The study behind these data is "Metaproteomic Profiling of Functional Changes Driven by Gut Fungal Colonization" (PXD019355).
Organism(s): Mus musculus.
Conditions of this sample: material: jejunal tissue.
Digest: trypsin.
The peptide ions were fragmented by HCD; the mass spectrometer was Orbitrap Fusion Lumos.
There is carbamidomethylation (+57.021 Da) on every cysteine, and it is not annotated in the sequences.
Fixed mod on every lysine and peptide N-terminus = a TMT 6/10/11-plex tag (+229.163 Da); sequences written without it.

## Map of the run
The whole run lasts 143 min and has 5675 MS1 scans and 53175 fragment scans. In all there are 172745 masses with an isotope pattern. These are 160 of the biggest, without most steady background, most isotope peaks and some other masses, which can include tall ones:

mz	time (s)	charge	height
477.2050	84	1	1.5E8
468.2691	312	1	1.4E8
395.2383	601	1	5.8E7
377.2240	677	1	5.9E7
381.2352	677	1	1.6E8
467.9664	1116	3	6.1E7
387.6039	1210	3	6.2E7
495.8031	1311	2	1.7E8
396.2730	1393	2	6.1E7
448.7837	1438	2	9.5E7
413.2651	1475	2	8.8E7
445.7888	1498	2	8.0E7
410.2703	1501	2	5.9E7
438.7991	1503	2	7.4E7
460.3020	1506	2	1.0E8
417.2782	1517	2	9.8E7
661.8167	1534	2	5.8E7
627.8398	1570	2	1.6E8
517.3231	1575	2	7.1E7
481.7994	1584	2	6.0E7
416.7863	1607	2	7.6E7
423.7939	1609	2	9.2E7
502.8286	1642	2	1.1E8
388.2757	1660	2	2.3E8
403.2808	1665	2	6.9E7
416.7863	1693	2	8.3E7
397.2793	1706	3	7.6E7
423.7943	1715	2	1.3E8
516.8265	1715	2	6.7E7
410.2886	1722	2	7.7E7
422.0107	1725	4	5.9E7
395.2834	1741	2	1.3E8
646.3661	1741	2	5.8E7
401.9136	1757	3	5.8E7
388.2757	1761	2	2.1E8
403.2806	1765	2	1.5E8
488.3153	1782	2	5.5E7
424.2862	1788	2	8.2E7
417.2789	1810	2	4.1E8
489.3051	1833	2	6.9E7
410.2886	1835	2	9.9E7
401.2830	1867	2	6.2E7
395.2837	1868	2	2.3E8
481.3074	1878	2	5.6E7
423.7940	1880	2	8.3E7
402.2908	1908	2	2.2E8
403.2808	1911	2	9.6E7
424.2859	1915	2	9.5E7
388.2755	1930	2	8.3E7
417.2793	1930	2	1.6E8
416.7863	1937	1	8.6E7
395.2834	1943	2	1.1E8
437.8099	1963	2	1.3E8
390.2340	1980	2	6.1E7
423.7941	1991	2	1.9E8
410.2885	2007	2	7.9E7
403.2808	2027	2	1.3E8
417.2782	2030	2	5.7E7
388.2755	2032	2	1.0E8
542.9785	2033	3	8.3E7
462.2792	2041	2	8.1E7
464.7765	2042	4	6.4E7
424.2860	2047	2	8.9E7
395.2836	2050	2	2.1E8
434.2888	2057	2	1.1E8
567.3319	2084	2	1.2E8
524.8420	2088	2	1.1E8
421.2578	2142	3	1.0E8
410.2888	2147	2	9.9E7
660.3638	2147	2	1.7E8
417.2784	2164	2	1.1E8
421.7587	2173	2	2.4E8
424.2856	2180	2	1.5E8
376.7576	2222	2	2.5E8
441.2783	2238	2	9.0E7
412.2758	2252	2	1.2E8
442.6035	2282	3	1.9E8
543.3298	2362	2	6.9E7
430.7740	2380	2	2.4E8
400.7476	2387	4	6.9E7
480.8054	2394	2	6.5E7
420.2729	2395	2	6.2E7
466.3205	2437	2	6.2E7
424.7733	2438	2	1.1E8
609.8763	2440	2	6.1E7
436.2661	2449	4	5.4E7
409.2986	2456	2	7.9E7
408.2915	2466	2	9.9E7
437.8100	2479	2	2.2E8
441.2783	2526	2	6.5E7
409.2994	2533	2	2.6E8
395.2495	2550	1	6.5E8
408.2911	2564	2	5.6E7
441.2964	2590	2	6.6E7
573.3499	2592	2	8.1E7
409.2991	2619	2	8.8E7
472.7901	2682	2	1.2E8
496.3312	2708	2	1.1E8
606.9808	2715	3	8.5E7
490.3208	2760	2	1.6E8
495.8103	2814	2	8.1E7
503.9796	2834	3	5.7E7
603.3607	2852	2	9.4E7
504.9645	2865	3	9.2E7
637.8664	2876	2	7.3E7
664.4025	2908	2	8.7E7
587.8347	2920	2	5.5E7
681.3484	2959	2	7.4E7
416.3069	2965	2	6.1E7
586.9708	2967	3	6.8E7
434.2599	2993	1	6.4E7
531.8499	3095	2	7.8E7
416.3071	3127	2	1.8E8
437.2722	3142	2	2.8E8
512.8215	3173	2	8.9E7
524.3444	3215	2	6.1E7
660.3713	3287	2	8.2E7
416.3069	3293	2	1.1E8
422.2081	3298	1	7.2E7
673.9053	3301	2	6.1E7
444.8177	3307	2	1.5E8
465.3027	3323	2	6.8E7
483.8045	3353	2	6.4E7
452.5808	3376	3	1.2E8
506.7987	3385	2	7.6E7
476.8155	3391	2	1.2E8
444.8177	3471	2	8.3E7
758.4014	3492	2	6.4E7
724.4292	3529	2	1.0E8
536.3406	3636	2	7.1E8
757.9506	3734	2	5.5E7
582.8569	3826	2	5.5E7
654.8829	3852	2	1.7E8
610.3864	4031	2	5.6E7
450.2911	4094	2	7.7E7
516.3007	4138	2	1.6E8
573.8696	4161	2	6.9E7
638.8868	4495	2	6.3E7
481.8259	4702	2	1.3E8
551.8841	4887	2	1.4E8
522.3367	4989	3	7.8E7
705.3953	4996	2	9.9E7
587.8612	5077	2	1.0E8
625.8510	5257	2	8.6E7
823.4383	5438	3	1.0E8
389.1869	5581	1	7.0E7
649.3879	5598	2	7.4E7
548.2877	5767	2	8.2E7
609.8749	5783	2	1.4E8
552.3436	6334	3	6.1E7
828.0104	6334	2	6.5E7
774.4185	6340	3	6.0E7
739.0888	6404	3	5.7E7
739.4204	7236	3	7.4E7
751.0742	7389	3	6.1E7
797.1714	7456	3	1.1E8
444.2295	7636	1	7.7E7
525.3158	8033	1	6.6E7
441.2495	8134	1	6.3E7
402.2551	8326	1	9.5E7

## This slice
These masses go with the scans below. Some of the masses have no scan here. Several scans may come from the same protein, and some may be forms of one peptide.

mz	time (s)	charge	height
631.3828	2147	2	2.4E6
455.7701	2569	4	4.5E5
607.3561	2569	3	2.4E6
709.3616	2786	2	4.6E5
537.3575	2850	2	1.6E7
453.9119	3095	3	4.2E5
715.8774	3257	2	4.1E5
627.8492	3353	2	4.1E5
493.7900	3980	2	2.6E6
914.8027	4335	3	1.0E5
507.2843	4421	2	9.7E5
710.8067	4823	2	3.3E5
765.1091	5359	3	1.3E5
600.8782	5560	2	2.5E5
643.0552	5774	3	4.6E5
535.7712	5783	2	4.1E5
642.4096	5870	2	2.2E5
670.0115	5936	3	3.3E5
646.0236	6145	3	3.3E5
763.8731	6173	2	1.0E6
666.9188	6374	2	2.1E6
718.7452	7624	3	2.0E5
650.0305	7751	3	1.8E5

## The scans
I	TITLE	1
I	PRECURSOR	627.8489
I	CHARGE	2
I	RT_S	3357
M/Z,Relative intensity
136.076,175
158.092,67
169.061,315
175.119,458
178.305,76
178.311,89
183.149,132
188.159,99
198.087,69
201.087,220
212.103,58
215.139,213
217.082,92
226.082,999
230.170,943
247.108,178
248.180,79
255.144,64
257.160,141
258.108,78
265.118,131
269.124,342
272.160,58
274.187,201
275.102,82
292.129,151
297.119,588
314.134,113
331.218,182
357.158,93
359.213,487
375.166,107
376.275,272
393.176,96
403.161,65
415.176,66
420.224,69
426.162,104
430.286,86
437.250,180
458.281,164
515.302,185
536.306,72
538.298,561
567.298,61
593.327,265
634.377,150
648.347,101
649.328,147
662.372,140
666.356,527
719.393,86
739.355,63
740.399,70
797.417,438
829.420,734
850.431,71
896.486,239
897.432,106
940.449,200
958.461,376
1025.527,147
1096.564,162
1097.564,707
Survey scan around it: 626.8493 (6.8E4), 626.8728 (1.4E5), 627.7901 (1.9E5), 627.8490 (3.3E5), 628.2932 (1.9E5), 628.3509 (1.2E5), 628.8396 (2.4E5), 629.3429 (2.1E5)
Fragment annotation: 230.170: intact tag, 331.218: a1, 359.213: b1, 376.275: y1, 430.286: a2, 458.281: b2, 515.302: b3, 536.306: y2, 593.327: y3, 634.377: a4, 662.372: b4, 719.393: b5, 740.399: y4, 797.417: y5, 896.486: y6
Likeliest peptide: EVGFGCK
Posterior probability: 99%

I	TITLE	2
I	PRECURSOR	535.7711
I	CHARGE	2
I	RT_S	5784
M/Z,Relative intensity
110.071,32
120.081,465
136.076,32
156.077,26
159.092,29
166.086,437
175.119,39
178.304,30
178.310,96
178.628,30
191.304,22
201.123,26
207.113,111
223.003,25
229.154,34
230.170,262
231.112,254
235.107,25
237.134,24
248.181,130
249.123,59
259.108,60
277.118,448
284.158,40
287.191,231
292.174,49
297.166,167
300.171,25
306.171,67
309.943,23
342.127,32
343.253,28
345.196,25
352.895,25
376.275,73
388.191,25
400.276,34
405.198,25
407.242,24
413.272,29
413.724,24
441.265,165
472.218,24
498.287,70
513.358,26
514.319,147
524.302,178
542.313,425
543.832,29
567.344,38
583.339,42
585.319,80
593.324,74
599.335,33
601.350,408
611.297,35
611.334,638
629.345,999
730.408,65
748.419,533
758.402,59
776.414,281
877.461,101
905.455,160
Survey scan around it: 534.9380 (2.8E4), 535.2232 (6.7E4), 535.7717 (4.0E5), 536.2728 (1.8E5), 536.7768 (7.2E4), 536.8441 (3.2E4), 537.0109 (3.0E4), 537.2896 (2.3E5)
Fragment annotation: 120.081: Imm-F, 166.086: y1, 207.113: int SF-CO, 230.170: intact tag, 235.107: int SF, 277.118: y2-H2O, 287.191: b1, 413.272: a3, 441.265: b3, 514.319: a4, 524.302: b4-H2O, 542.313: b4, 601.350: a5, 611.334: b5-H2O, 629.345: b5, 748.419: a6, 758.402: b6-H2O, 776.414: b6, 877.461: a7, 905.455: b7
Likeliest peptide: GPGTSFEF
Posterior probability: 99%

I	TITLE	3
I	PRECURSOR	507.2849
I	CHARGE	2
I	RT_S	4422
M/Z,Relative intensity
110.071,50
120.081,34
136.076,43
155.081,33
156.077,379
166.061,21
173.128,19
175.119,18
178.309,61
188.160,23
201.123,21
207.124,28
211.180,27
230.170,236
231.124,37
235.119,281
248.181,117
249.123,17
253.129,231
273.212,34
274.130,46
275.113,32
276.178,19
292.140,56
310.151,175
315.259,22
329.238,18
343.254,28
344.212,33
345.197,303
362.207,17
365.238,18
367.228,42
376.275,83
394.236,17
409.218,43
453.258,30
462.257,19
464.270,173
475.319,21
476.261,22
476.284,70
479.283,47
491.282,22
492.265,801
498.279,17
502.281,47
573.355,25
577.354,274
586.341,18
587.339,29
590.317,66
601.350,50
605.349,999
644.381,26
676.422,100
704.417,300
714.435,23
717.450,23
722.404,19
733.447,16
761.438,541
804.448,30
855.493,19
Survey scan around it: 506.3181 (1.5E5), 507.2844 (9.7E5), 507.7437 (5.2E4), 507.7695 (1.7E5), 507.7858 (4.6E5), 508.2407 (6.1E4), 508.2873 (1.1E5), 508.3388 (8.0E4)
Fragment annotation: 110.071: Imm-H, 120.081: Imm-F, 155.081: int GP, 156.077: y1, 230.170: intact tag, 235.119: y2-H2O, 253.129: y2, 292.140: y3-H2O, 310.151: y3, 345.197: b1, 409.218: y4, 464.270: a2, 492.265: b2, 498.279: precursor-H2O(2+), 577.354: a3, 587.339: b3-H2O, 605.349: b3, 676.422: a4, 704.417: b4, 733.447: a5, 761.438: b5
Likeliest peptide: DFLVGPH
Posterior probability: 99%

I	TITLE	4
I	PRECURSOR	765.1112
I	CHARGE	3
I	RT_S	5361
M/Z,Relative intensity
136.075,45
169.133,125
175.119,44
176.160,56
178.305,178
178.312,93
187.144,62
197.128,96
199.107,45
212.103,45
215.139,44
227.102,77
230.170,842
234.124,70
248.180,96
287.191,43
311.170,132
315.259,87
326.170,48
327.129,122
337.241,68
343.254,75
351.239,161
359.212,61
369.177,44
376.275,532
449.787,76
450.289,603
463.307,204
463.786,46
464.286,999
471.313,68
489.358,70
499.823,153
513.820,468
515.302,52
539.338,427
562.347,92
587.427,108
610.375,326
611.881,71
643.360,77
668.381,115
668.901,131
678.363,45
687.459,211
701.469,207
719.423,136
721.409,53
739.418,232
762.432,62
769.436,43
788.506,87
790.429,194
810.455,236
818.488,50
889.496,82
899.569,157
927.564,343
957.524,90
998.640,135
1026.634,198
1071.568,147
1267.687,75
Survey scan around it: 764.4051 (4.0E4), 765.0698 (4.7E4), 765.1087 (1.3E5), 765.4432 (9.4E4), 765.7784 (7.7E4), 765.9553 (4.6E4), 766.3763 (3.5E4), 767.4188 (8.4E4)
Fragment annotation: 169.133: int VP-CO, 197.128: int VP, 199.107: int PE-CO, 212.103: int NP, 227.102: int PE, 230.170: intact tag, 311.170: int PVN, 326.170: int PEV, 351.239: b2(2+), 376.275: y1, 463.307: y2, 464.286: b4(2+), 513.820: b5(2+), 562.347: b6(2+), 587.427: b1, 610.375: y3, 611.881: b7(2+), 668.901: b8(2+), 701.469: b2, 721.409: y4-H2O, 739.418: y4, 769.436: b10-NH3(2+), 810.455: y5, 899.569: a4, 927.564: b4, 957.524: y6, 998.640: a5, 1026.634: b5, 1071.568: y7, 1267.687: y9
Likeliest peptide: KNPEVPVNFAEFSK
Posterior probability: 99%

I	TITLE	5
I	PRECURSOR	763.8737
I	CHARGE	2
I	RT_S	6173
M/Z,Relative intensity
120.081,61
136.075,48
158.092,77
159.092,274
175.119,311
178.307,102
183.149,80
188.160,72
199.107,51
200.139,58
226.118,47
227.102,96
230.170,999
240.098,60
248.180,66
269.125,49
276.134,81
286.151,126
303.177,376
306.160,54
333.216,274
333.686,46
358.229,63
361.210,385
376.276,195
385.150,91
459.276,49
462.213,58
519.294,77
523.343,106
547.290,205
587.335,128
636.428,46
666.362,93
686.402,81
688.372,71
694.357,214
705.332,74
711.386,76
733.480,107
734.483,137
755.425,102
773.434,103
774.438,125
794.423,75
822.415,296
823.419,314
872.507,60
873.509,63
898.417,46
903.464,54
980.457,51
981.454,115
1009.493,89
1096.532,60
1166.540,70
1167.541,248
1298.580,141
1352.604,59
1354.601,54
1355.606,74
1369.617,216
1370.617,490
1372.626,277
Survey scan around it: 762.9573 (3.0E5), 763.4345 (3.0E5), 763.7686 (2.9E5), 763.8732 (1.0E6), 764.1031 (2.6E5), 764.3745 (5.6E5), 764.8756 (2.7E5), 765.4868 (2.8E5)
Fragment annotation: 120.081: Imm-F, 158.092: y1-NH3, 159.092: Imm-W, 175.119: y1, 230.170: intact tag, 286.151: y2-NH3, 303.177: y2, 333.216: a1, 361.210: b1, 462.213: int WFQ, 519.294: a2, 547.290: b2, 666.362: a3, 694.357: b3, 705.332: y5, 794.423: a4, 822.415: b4, 823.419: b4 13C, 980.457: y7, 1166.540: y8
Likeliest peptide: MWFQWSEQR
Posterior probability: 99%

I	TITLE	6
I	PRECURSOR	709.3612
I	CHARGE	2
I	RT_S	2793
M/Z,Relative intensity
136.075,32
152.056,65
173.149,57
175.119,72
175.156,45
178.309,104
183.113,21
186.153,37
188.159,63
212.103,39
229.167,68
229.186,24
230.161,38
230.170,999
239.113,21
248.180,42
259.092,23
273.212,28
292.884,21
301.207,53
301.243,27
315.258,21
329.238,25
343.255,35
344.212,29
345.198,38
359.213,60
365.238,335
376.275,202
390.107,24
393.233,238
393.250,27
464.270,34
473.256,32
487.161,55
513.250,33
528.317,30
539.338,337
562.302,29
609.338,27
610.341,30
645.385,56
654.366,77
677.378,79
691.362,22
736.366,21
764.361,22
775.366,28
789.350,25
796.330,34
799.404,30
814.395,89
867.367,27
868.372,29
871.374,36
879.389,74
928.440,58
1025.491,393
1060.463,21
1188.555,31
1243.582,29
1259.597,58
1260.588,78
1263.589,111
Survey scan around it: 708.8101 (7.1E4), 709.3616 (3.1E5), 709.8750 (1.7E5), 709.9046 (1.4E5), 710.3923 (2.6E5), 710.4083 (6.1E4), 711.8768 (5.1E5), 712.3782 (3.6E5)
Fragment annotation: 136.075: Imm-Y, 230.170: intact tag, 365.238: a1, 376.275: y1, 390.107: int NCD, 393.233: b1, 487.161: int PNCD, 513.250: y6(2+), 539.338: y2, 654.366: y3, 736.366: a4, 764.361: b4, 814.395: y4, 879.389: b5, 928.440: y5, 1025.491: y6
Likeliest peptide: YPNCDYK
Posterior probability: 99%

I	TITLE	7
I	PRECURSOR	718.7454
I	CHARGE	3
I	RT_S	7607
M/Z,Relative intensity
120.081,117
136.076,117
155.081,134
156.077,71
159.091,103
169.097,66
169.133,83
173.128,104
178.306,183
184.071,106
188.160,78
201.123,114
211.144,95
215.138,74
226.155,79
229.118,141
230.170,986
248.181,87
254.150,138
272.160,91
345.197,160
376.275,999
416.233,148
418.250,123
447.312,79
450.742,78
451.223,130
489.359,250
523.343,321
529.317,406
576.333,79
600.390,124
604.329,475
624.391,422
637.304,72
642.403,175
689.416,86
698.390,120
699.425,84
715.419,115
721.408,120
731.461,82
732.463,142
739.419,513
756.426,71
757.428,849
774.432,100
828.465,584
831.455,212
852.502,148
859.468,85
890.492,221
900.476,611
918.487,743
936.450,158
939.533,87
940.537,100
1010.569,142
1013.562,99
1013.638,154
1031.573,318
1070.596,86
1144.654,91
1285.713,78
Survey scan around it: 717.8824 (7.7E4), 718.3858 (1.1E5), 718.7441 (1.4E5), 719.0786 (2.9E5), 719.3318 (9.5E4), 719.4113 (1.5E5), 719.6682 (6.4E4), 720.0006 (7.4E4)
Fragment annotation: 120.081: Imm-F, 159.091: Imm-W, 173.128: int SI-CO, 201.123: int SI, 229.118: int LD, 230.170: intact tag, 254.150: int LAS-H2O, 272.160: int LAS, 376.275: y1, 418.250: b2, 523.343: y2, 576.333: a3, 604.329: b3, 624.391: y3, 721.408: y4-H2O, 739.419: y4, 756.426: b5-H2O, 774.432: b5, 831.455: b6, 852.502: y5, 890.492: a7, 900.476: b7-H2O, 918.487: b7, 939.533: y6, 940.537: y6 13C, 1010.569: y7, 1013.562: b8-H2O, 1031.573: b8, 1144.654: b9
Likeliest peptide: STWIGGSILASLDTFK
Posterior probability: 99%

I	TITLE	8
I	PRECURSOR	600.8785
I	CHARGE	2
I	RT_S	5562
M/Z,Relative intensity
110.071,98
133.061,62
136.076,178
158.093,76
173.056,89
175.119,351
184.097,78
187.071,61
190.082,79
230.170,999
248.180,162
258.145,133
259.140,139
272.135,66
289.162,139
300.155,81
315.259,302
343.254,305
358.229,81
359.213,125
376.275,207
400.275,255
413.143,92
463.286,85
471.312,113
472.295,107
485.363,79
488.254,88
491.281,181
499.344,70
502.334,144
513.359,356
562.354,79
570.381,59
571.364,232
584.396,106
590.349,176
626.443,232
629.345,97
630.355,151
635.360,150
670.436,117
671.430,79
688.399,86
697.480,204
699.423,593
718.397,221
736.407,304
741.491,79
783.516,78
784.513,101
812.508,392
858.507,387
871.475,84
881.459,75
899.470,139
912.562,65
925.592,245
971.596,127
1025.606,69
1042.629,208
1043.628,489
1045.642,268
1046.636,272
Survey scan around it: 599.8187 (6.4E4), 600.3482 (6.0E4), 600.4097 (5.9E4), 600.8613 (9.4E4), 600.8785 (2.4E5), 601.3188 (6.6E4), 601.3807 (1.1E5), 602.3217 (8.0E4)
Fragment annotation: 158.093: y1-NH3, 175.119: y1, 230.170: intact tag, 259.140: y2-NH3, 300.155: int IGE, 315.259: a1, 343.254: b1, 400.275: b2, 485.363: a3, 502.334: y4, 513.359: b3, 570.381: b4, 671.430: a5, 688.399: y6, 699.423: b5, 784.513: a6, 812.508: b6, 858.507: y8, 925.592: b7
Likeliest peptide: IGIGELITR
Posterior probability: 99%

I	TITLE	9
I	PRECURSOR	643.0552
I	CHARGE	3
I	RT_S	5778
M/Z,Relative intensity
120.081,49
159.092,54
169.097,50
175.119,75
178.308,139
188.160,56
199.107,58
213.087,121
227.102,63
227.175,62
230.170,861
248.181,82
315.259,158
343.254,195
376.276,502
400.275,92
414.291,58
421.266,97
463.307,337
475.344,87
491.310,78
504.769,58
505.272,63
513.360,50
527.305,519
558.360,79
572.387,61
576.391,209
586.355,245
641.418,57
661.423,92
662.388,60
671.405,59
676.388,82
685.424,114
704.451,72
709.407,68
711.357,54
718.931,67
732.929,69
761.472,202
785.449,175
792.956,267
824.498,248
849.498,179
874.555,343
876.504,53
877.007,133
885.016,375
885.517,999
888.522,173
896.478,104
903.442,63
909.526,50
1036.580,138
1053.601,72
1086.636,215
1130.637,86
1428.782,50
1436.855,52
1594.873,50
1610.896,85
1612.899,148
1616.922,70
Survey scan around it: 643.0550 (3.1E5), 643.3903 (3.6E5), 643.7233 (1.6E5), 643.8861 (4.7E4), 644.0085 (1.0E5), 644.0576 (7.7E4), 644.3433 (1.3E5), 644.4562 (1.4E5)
Fragment annotation: 159.092: Imm-W, 213.087: int PD, 230.170: intact tag, 315.259: a1, 343.254: b1, 376.276: y1, 400.275: b2, 421.266: b5(2+), 463.307: y2, 527.305: b7(2+), 558.360: a3, 576.391: y3, 586.355: b3, 671.405: y10(2+), 676.388: b10(2+), 685.424: b4, 704.451: y4, 732.929: b11(2+), 761.472: y5, 792.956: y12(2+), 824.498: b5-NH3, 874.555: y6, 1036.580: b7-NH3, 1053.601: b7, 1086.636: y8
Likeliest peptide: LGWVRPDLGQLSK
Posterior probability: 99%

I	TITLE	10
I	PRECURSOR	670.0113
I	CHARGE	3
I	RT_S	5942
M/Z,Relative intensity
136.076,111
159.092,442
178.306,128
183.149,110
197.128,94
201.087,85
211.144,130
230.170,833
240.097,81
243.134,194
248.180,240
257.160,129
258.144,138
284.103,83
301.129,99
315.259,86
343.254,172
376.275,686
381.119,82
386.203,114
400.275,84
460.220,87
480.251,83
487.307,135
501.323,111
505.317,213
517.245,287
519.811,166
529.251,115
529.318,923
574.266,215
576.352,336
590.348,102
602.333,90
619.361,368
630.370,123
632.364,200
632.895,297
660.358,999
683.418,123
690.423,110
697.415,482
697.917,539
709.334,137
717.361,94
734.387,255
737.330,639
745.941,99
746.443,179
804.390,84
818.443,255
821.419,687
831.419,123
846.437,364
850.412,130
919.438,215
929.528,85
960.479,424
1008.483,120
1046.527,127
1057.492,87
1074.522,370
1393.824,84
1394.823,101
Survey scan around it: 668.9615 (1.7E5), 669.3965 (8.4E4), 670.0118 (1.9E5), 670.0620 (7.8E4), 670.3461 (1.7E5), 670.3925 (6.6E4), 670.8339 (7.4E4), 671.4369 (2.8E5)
Fragment annotation: 159.092: Imm-W, 230.170: intact tag, 301.129: int WN, 315.259: a1, 343.254: b1, 376.275: y1, 400.275: b2, 487.307: y2-H2O, 501.323: a3, 505.317: y2, 529.318: b3, 602.333: y3-NH3, 619.361: y3, 632.364: a4, 660.358: b4, 717.361: y4-NH3, 734.387: y4, 804.390: y5-NH3, 818.443: a5, 821.419: y5, 846.437: b5, 960.479: b6, 1046.527: a7, 1057.492: b7-NH3, 1074.522: b7
Likeliest peptide: LGEMWNNLSDNEK
Posterior probability: 99%

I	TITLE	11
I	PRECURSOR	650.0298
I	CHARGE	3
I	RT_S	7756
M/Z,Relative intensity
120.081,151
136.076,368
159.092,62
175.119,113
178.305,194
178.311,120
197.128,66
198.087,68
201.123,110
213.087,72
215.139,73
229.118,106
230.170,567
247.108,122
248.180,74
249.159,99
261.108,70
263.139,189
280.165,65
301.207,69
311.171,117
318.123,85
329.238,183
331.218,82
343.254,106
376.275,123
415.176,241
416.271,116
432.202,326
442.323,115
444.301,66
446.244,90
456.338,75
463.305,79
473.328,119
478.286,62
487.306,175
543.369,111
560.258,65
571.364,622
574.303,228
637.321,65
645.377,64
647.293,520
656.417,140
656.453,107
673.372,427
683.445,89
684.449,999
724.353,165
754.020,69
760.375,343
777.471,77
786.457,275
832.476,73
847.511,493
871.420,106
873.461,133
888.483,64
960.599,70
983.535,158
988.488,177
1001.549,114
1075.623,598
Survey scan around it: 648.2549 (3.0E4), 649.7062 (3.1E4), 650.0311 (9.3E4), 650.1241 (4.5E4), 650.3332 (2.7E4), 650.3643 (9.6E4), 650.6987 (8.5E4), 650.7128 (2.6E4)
Fragment annotation: 136.076: Imm-Y, 175.119: y1, 201.123: int LS, 229.118: int LD, 230.170: intact tag, 318.123: y2-NH3, 329.238: b1, 415.176: y3-NH3, 432.202: y3, 442.323: b2, 543.369: a3, 560.258: y4, 571.364: b3, 647.293: y5, 656.453: a4, 684.449: b4, 760.375: y6, 847.511: b5, 873.461: y7, 960.599: b6, 988.488: y8, 1075.623: b7
Likeliest peptide: VLELYLDLLSQPCR
Posterior probability: 99%

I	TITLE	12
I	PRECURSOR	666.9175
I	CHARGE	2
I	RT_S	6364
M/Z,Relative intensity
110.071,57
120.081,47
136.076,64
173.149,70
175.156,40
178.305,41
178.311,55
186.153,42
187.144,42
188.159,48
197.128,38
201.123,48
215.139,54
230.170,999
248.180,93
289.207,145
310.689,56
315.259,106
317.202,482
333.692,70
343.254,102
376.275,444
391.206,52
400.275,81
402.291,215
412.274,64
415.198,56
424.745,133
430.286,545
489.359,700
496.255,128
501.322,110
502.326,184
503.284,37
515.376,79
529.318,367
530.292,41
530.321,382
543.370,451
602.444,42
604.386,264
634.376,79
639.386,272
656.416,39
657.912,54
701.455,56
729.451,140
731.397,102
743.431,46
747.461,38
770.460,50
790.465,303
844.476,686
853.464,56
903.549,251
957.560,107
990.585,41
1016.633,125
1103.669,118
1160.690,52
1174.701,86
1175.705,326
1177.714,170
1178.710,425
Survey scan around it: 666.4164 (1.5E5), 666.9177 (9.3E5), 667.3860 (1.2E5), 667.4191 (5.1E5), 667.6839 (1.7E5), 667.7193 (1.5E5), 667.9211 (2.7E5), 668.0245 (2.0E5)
Fragment annotation: 230.170: intact tag, 289.207: a1, 317.202: b1, 376.275: y1, 402.291: a2, 412.274: b2-H2O, 415.198: int LWD, 430.286: b2, 489.359: y2, 515.376: a3, 543.370: b3, 604.386: y3, 657.912: precursor-H2O(2+), 701.455: a4, 729.451: b4, 790.465: y4, 844.476: b5, 903.549: y5, 957.560: b6, 1016.633: y6
Likeliest peptide: SILWDLK
Posterior probability: 99%

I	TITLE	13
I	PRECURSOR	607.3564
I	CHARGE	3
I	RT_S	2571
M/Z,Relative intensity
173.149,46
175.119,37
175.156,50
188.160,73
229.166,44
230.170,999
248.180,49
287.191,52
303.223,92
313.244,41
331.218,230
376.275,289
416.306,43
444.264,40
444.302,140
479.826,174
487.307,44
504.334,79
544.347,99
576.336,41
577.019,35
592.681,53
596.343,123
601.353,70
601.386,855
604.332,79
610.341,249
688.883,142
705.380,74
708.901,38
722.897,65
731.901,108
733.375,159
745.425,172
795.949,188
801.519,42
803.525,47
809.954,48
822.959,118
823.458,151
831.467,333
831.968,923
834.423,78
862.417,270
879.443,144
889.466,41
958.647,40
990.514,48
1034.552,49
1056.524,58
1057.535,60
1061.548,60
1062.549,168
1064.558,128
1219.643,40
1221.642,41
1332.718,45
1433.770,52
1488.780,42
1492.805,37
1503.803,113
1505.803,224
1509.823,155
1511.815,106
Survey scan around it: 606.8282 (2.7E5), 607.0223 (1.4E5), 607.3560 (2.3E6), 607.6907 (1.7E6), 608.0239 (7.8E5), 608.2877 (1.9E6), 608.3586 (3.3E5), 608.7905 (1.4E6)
Fragment annotation: 230.170: intact tag, 303.223: a1, 331.218: b1, 376.275: y1, 416.306: a2, 444.302: b2, 479.826: y4(2+), 487.307: y2-NH3, 504.334: y2, 544.347: y5(2+), 576.336: a3, 601.353: precursor-H2O(3+), 601.386: y3, 604.332: b3, 610.341: b6(2+), 688.883: y7(2+), 705.380: a4, 722.897: b8(2+), 733.375: b4, 745.425: y8(2+), 834.423: a5, 862.417: b5, 958.647: y4
Likeliest peptide: TLCEEKPQK
Posterior probability: 99%

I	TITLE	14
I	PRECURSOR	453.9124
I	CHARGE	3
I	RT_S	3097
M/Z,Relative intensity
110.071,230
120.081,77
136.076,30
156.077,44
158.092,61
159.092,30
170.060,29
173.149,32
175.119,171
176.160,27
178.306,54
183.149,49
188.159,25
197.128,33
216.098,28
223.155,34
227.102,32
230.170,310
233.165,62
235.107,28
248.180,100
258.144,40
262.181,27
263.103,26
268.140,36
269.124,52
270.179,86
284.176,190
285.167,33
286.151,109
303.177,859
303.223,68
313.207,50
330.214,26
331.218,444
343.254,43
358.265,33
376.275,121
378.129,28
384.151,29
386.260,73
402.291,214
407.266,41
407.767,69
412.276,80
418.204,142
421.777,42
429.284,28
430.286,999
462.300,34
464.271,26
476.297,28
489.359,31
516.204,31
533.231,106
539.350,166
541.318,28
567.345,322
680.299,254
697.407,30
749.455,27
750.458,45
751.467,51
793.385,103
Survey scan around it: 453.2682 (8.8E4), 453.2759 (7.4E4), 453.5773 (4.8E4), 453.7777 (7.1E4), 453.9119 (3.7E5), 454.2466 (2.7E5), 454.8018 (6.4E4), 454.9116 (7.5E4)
Fragment annotation: 110.071: Imm-H, 120.081: Imm-F, 158.092: y1-NH3, 175.119: y1, 230.170: intact tag, 235.107: int FD-CO, 263.103: int FD, 284.176: b3(2+), 285.167: y2-H2O, 286.151: y2-NH3, 303.177: y2, 303.223: a1, 331.218: b1, 378.129: int FDD, 402.291: a2, 412.276: b2-H2O, 418.204: y3, 430.286: b2, 516.204: y4-NH3, 533.231: y4, 539.350: a3, 567.345: b3, 680.299: y5, 793.385: y6
Likeliest peptide: TVHLFDDQR
Posterior probability: 99%

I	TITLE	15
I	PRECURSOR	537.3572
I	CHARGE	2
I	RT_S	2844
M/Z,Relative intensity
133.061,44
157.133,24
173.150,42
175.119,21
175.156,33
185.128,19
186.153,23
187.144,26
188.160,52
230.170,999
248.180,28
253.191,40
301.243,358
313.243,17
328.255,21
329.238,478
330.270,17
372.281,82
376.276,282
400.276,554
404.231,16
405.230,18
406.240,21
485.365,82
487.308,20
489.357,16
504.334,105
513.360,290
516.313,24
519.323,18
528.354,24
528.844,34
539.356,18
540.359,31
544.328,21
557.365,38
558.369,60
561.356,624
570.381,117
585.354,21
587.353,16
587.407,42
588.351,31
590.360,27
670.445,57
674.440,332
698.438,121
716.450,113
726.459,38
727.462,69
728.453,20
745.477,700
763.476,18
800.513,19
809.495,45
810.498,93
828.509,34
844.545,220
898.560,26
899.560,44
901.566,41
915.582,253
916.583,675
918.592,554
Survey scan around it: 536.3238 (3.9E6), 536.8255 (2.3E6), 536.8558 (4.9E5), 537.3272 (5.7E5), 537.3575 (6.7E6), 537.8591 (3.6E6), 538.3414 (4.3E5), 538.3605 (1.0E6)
Fragment annotation: 157.133: int AL-CO, 185.128: int AL, 230.170: intact tag, 301.243: a1, 329.238: b1, 372.281: a2, 376.276: y1, 400.276: b2, 485.365: a3, 487.308: y3-NH3, 504.334: y3, 513.360: b3, 528.354: precursor-H2O(2+), 528.844: precursor-NH3(2+), 544.328: y4-NH3, 561.356: y4, 570.381: b4, 670.445: a6, 674.440: y5, 698.438: b6, 728.453: y6-NH3, 745.477: y6
Likeliest peptide: VALGAGK
Posterior probability: 70%

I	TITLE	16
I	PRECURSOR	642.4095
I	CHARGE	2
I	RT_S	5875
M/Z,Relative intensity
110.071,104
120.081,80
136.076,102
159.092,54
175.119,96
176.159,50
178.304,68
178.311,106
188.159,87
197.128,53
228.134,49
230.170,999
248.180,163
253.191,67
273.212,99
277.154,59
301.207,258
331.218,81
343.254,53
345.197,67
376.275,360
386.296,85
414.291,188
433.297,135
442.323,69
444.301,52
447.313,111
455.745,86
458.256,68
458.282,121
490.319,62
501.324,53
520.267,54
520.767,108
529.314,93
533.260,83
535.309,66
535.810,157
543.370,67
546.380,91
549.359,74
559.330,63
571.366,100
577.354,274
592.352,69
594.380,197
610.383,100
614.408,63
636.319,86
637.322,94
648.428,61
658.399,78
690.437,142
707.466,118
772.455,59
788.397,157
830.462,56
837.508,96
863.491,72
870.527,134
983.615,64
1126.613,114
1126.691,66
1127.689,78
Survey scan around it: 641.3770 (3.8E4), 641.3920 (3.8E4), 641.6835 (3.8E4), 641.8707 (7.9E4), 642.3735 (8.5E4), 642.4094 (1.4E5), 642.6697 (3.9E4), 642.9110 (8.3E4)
Fragment annotation: 120.081: Imm-F, 136.076: Imm-Y, 230.170: intact tag, 273.212: a1, 301.207: b1, 376.275: y1, 386.296: a2, 414.291: b2, 447.313: y2, 549.359: a3, 577.354: b3, 594.380: y3, 690.437: b4, 707.466: y4, 837.508: b5, 870.527: y5, 983.615: y6
Likeliest peptide: AIYIFAK
Posterior probability: 99%

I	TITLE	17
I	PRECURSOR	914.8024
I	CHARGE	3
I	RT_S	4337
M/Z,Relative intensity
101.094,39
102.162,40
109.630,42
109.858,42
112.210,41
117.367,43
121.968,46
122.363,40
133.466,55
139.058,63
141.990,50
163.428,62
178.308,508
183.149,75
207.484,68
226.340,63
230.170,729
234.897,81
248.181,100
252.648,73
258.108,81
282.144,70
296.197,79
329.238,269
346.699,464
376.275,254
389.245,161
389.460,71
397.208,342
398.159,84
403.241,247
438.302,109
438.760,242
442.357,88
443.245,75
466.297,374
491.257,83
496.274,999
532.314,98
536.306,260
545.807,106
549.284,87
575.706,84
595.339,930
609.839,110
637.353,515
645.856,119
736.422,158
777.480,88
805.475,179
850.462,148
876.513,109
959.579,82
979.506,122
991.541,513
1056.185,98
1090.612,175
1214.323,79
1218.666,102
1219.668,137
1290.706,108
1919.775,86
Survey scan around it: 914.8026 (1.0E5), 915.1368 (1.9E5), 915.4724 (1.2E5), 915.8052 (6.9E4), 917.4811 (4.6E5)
Fragment annotation: 230.170: intact tag, 258.108: int QE, 329.238: b1, 346.699: b4(2+), 376.275: y1, 397.208: int PLAD, 403.241: b5(2+), 438.302: a2, 438.760: b6(2+), 466.297: b2, 496.274: b7(2+), 536.306: y2, 545.807: b8(2+), 595.339: b3, 609.839: b9(2+), 637.353: y3, 736.422: y4, 777.480: a5, 805.475: b5, 850.462: y5, 876.513: b6, 979.506: y6, 991.541: b7, 1090.612: b8, 1218.666: b9, 1219.668: b9 13C
Likeliest peptide: VHEPLADVQAVCSQENVTCK
Posterior probability: 99%

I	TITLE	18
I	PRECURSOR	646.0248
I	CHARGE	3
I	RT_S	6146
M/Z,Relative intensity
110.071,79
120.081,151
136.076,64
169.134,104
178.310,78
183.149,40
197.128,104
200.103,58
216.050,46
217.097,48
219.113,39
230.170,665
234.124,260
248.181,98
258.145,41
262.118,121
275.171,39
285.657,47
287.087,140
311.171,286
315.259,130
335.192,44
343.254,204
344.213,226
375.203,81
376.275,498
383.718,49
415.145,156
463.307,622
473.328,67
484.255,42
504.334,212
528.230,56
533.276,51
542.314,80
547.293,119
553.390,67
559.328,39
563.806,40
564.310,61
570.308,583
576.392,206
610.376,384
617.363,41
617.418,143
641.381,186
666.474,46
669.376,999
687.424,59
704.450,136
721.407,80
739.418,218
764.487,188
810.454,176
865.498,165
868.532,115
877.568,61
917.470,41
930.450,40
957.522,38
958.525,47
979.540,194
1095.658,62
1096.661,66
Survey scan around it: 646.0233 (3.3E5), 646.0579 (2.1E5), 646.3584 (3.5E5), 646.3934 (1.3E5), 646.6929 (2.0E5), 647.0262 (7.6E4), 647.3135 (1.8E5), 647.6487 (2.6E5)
Compared with scan 4, the neutral mass is about 357.26 Da lighter. Shared peaks include scan 4's y1, y2, y3, y4, y5 and y6. Moved by the same mass: that scan's b2 to 344.213 (b1 here), b4 to 570.308 (b3 here), b5 to 669.376 (b4 here).
Fragment annotation: 120.081: Imm-F, 169.134: int VP-CO, 197.128: int VP, 219.113: int FA, 230.170: intact tag, 234.124: int NF-CO, 262.118: int NF, 311.171: int PVN, 344.213: b1, 376.275: y1, 463.307: y2, 542.314: a3, 570.308: b3, 610.376: y3, 641.381: a4, 669.376: b4, 721.407: y4-H2O, 739.418: y4, 810.454: y5, 865.498: b6, 957.522: y6, 979.540: b7
Likeliest peptide: NPEVPVNFAEFSK
Posterior probability: 99%

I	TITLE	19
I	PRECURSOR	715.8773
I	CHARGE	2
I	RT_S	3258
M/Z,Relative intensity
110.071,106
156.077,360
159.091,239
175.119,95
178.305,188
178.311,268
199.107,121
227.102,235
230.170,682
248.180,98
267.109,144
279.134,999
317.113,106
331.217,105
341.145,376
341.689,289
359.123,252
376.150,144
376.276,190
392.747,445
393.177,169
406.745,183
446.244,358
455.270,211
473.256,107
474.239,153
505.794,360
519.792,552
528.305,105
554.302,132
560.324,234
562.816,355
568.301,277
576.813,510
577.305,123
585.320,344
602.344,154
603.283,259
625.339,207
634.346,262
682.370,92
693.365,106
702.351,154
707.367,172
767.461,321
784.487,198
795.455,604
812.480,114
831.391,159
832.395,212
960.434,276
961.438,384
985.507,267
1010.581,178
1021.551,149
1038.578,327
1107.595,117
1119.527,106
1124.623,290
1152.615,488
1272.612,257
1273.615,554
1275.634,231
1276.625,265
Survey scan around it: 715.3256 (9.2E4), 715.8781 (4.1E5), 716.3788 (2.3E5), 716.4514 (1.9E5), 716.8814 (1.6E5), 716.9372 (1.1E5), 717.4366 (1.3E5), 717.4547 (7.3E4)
Fragment annotation: 230.170: intact tag, 279.134: y2, 331.217: b1, 341.145: int PEN, 376.150: y3-NH3, 393.177: y3, 406.745: b5(2+), 446.244: b2, 455.270: b6(2+), 519.792: b7(2+), 568.301: b8-NH3(2+), 576.813: b8(2+), 585.320: b3-NH3, 602.344: b3, 625.339: b9(2+), 682.370: b4-NH3, 707.367: precursor-NH3(2+), 784.487: a5, 795.455: b5-NH3, 812.480: b5, 985.507: y8, 1010.581: a7, 1021.551: b7-NH3, 1038.578: b7, 1124.623: a8, 1152.615: b8
Likeliest peptide: TDRPLPENPY
Posterior probability: 99%

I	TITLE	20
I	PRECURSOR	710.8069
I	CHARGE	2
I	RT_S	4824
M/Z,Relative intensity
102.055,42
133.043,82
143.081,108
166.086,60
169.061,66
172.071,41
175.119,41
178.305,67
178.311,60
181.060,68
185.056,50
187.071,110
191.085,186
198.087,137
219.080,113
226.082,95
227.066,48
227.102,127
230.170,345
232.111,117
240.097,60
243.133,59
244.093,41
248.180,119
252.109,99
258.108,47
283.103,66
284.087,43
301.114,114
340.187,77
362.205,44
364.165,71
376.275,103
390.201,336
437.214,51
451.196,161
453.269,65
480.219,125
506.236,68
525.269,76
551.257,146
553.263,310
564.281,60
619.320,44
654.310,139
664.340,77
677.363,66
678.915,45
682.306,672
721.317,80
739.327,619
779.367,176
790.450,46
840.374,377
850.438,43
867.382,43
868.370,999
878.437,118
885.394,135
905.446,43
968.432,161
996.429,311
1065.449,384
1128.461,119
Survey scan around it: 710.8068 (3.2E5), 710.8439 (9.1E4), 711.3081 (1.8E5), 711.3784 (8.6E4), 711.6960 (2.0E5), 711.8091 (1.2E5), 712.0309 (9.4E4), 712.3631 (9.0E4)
Fragment annotation: 102.055: Imm-E, 133.043: Imm-C(cam), 166.086: y1, 169.061: int EG-H2O, 187.071: int EG, 230.170: intact tag, 240.097: int EQ-H2O, 258.108: int EQ, 362.205: a1, 390.201: b1, 525.269: a2, 553.263: b2, 654.310: a3, 682.306: b3, 721.317: b4-H2O, 739.327: b4, 840.374: a5, 868.370: b5, 968.432: a6, 996.429: b6
Likeliest peptide: CYEGEQCVF
Posterior probability: 99%

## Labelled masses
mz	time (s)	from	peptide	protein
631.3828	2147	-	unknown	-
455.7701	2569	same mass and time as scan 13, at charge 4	TLCEEKPQK	Lypd8
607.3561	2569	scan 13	TLCEEKPQK	Lypd8
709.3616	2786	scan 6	YPNCDYK	Rnase1
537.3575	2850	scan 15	VALGAGK (uncertain)	-
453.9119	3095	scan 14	TVHLFDDQR	Lypd8
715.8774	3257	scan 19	TDRPLPENPY	Ndufa8
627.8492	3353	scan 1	EVGFGCK	Park7
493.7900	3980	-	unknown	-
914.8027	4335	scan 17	VHEPLADVQAVCSQENVTCK	Rnase1
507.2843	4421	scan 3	DFLVGPH	Gstt1
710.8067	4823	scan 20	CYEGEQCVF	Lypd8
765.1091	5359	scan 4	KNPEVPVNFAEFSK	Hmgb3
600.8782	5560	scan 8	IGIGELITR	Cluh
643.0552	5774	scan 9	LGWVRPDLGQLSK	Ndufa8
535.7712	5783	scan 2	GPGTSFEF	Park7
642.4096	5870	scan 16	AIYIFAK	Gstt1
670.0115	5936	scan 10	LGEMWNNLSDNEK	Hmgb3
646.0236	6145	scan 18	NPEVPVNFAEFSK	Hmgb3
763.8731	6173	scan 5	MWFQWSEQR	Surf4
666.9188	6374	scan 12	SILWDLK	Surf4
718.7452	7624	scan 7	STWIGGSILASLDTFK	Actr1a (or a close relative)
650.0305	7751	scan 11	VLELYLDLLSQPCR	Gstt1

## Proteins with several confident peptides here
- Scans 1 and 2: 2 peptides of Parkinson disease protein 7 homolog (Park7, Q99LX0). These scans cover residues 116-122 and 157-164 of its 189 residues.
- Scans 3, 11 and 16: 3 peptides of Glutathione S-transferase theta-1 (Gstt1, Q64471). These scans cover residues 2-22 and 156-162 of its 240 residues.
- Scans 4, 10 and 18: 3 peptides of High mobility group protein B3 (Hmgb3, O54879). These scans cover residues 30-43 and 127-139 of its 200 residues.
- Scans 5 and 12: 2 peptides of Surfeit locus protein 4 (Surf4, Q64310). These scans cover residues 44-52 and 109-115 of its 269 residues.
- Scans 6 and 17: 2 peptides of Ribonuclease pancreatic (Rnase1, P00683). These scans cover residues 72-91 and 117-123 of its 149 residues.
- Scans 9 and 19: 2 peptides of NADH dehydrogenase [ubiquinone] 1 alpha subcomplex subunit 8 (Ndufa8, Q9DCJ5). These scans cover residues 115-127 and 133-142 of its 172 residues.
- Scans 13, 14 and 20: 3 peptides of Ly6/PLAUR domain-containing protein 8 (Lypd8, Q9D7S0). These scans cover residues 83-91 and 130-147 of its 255 residues.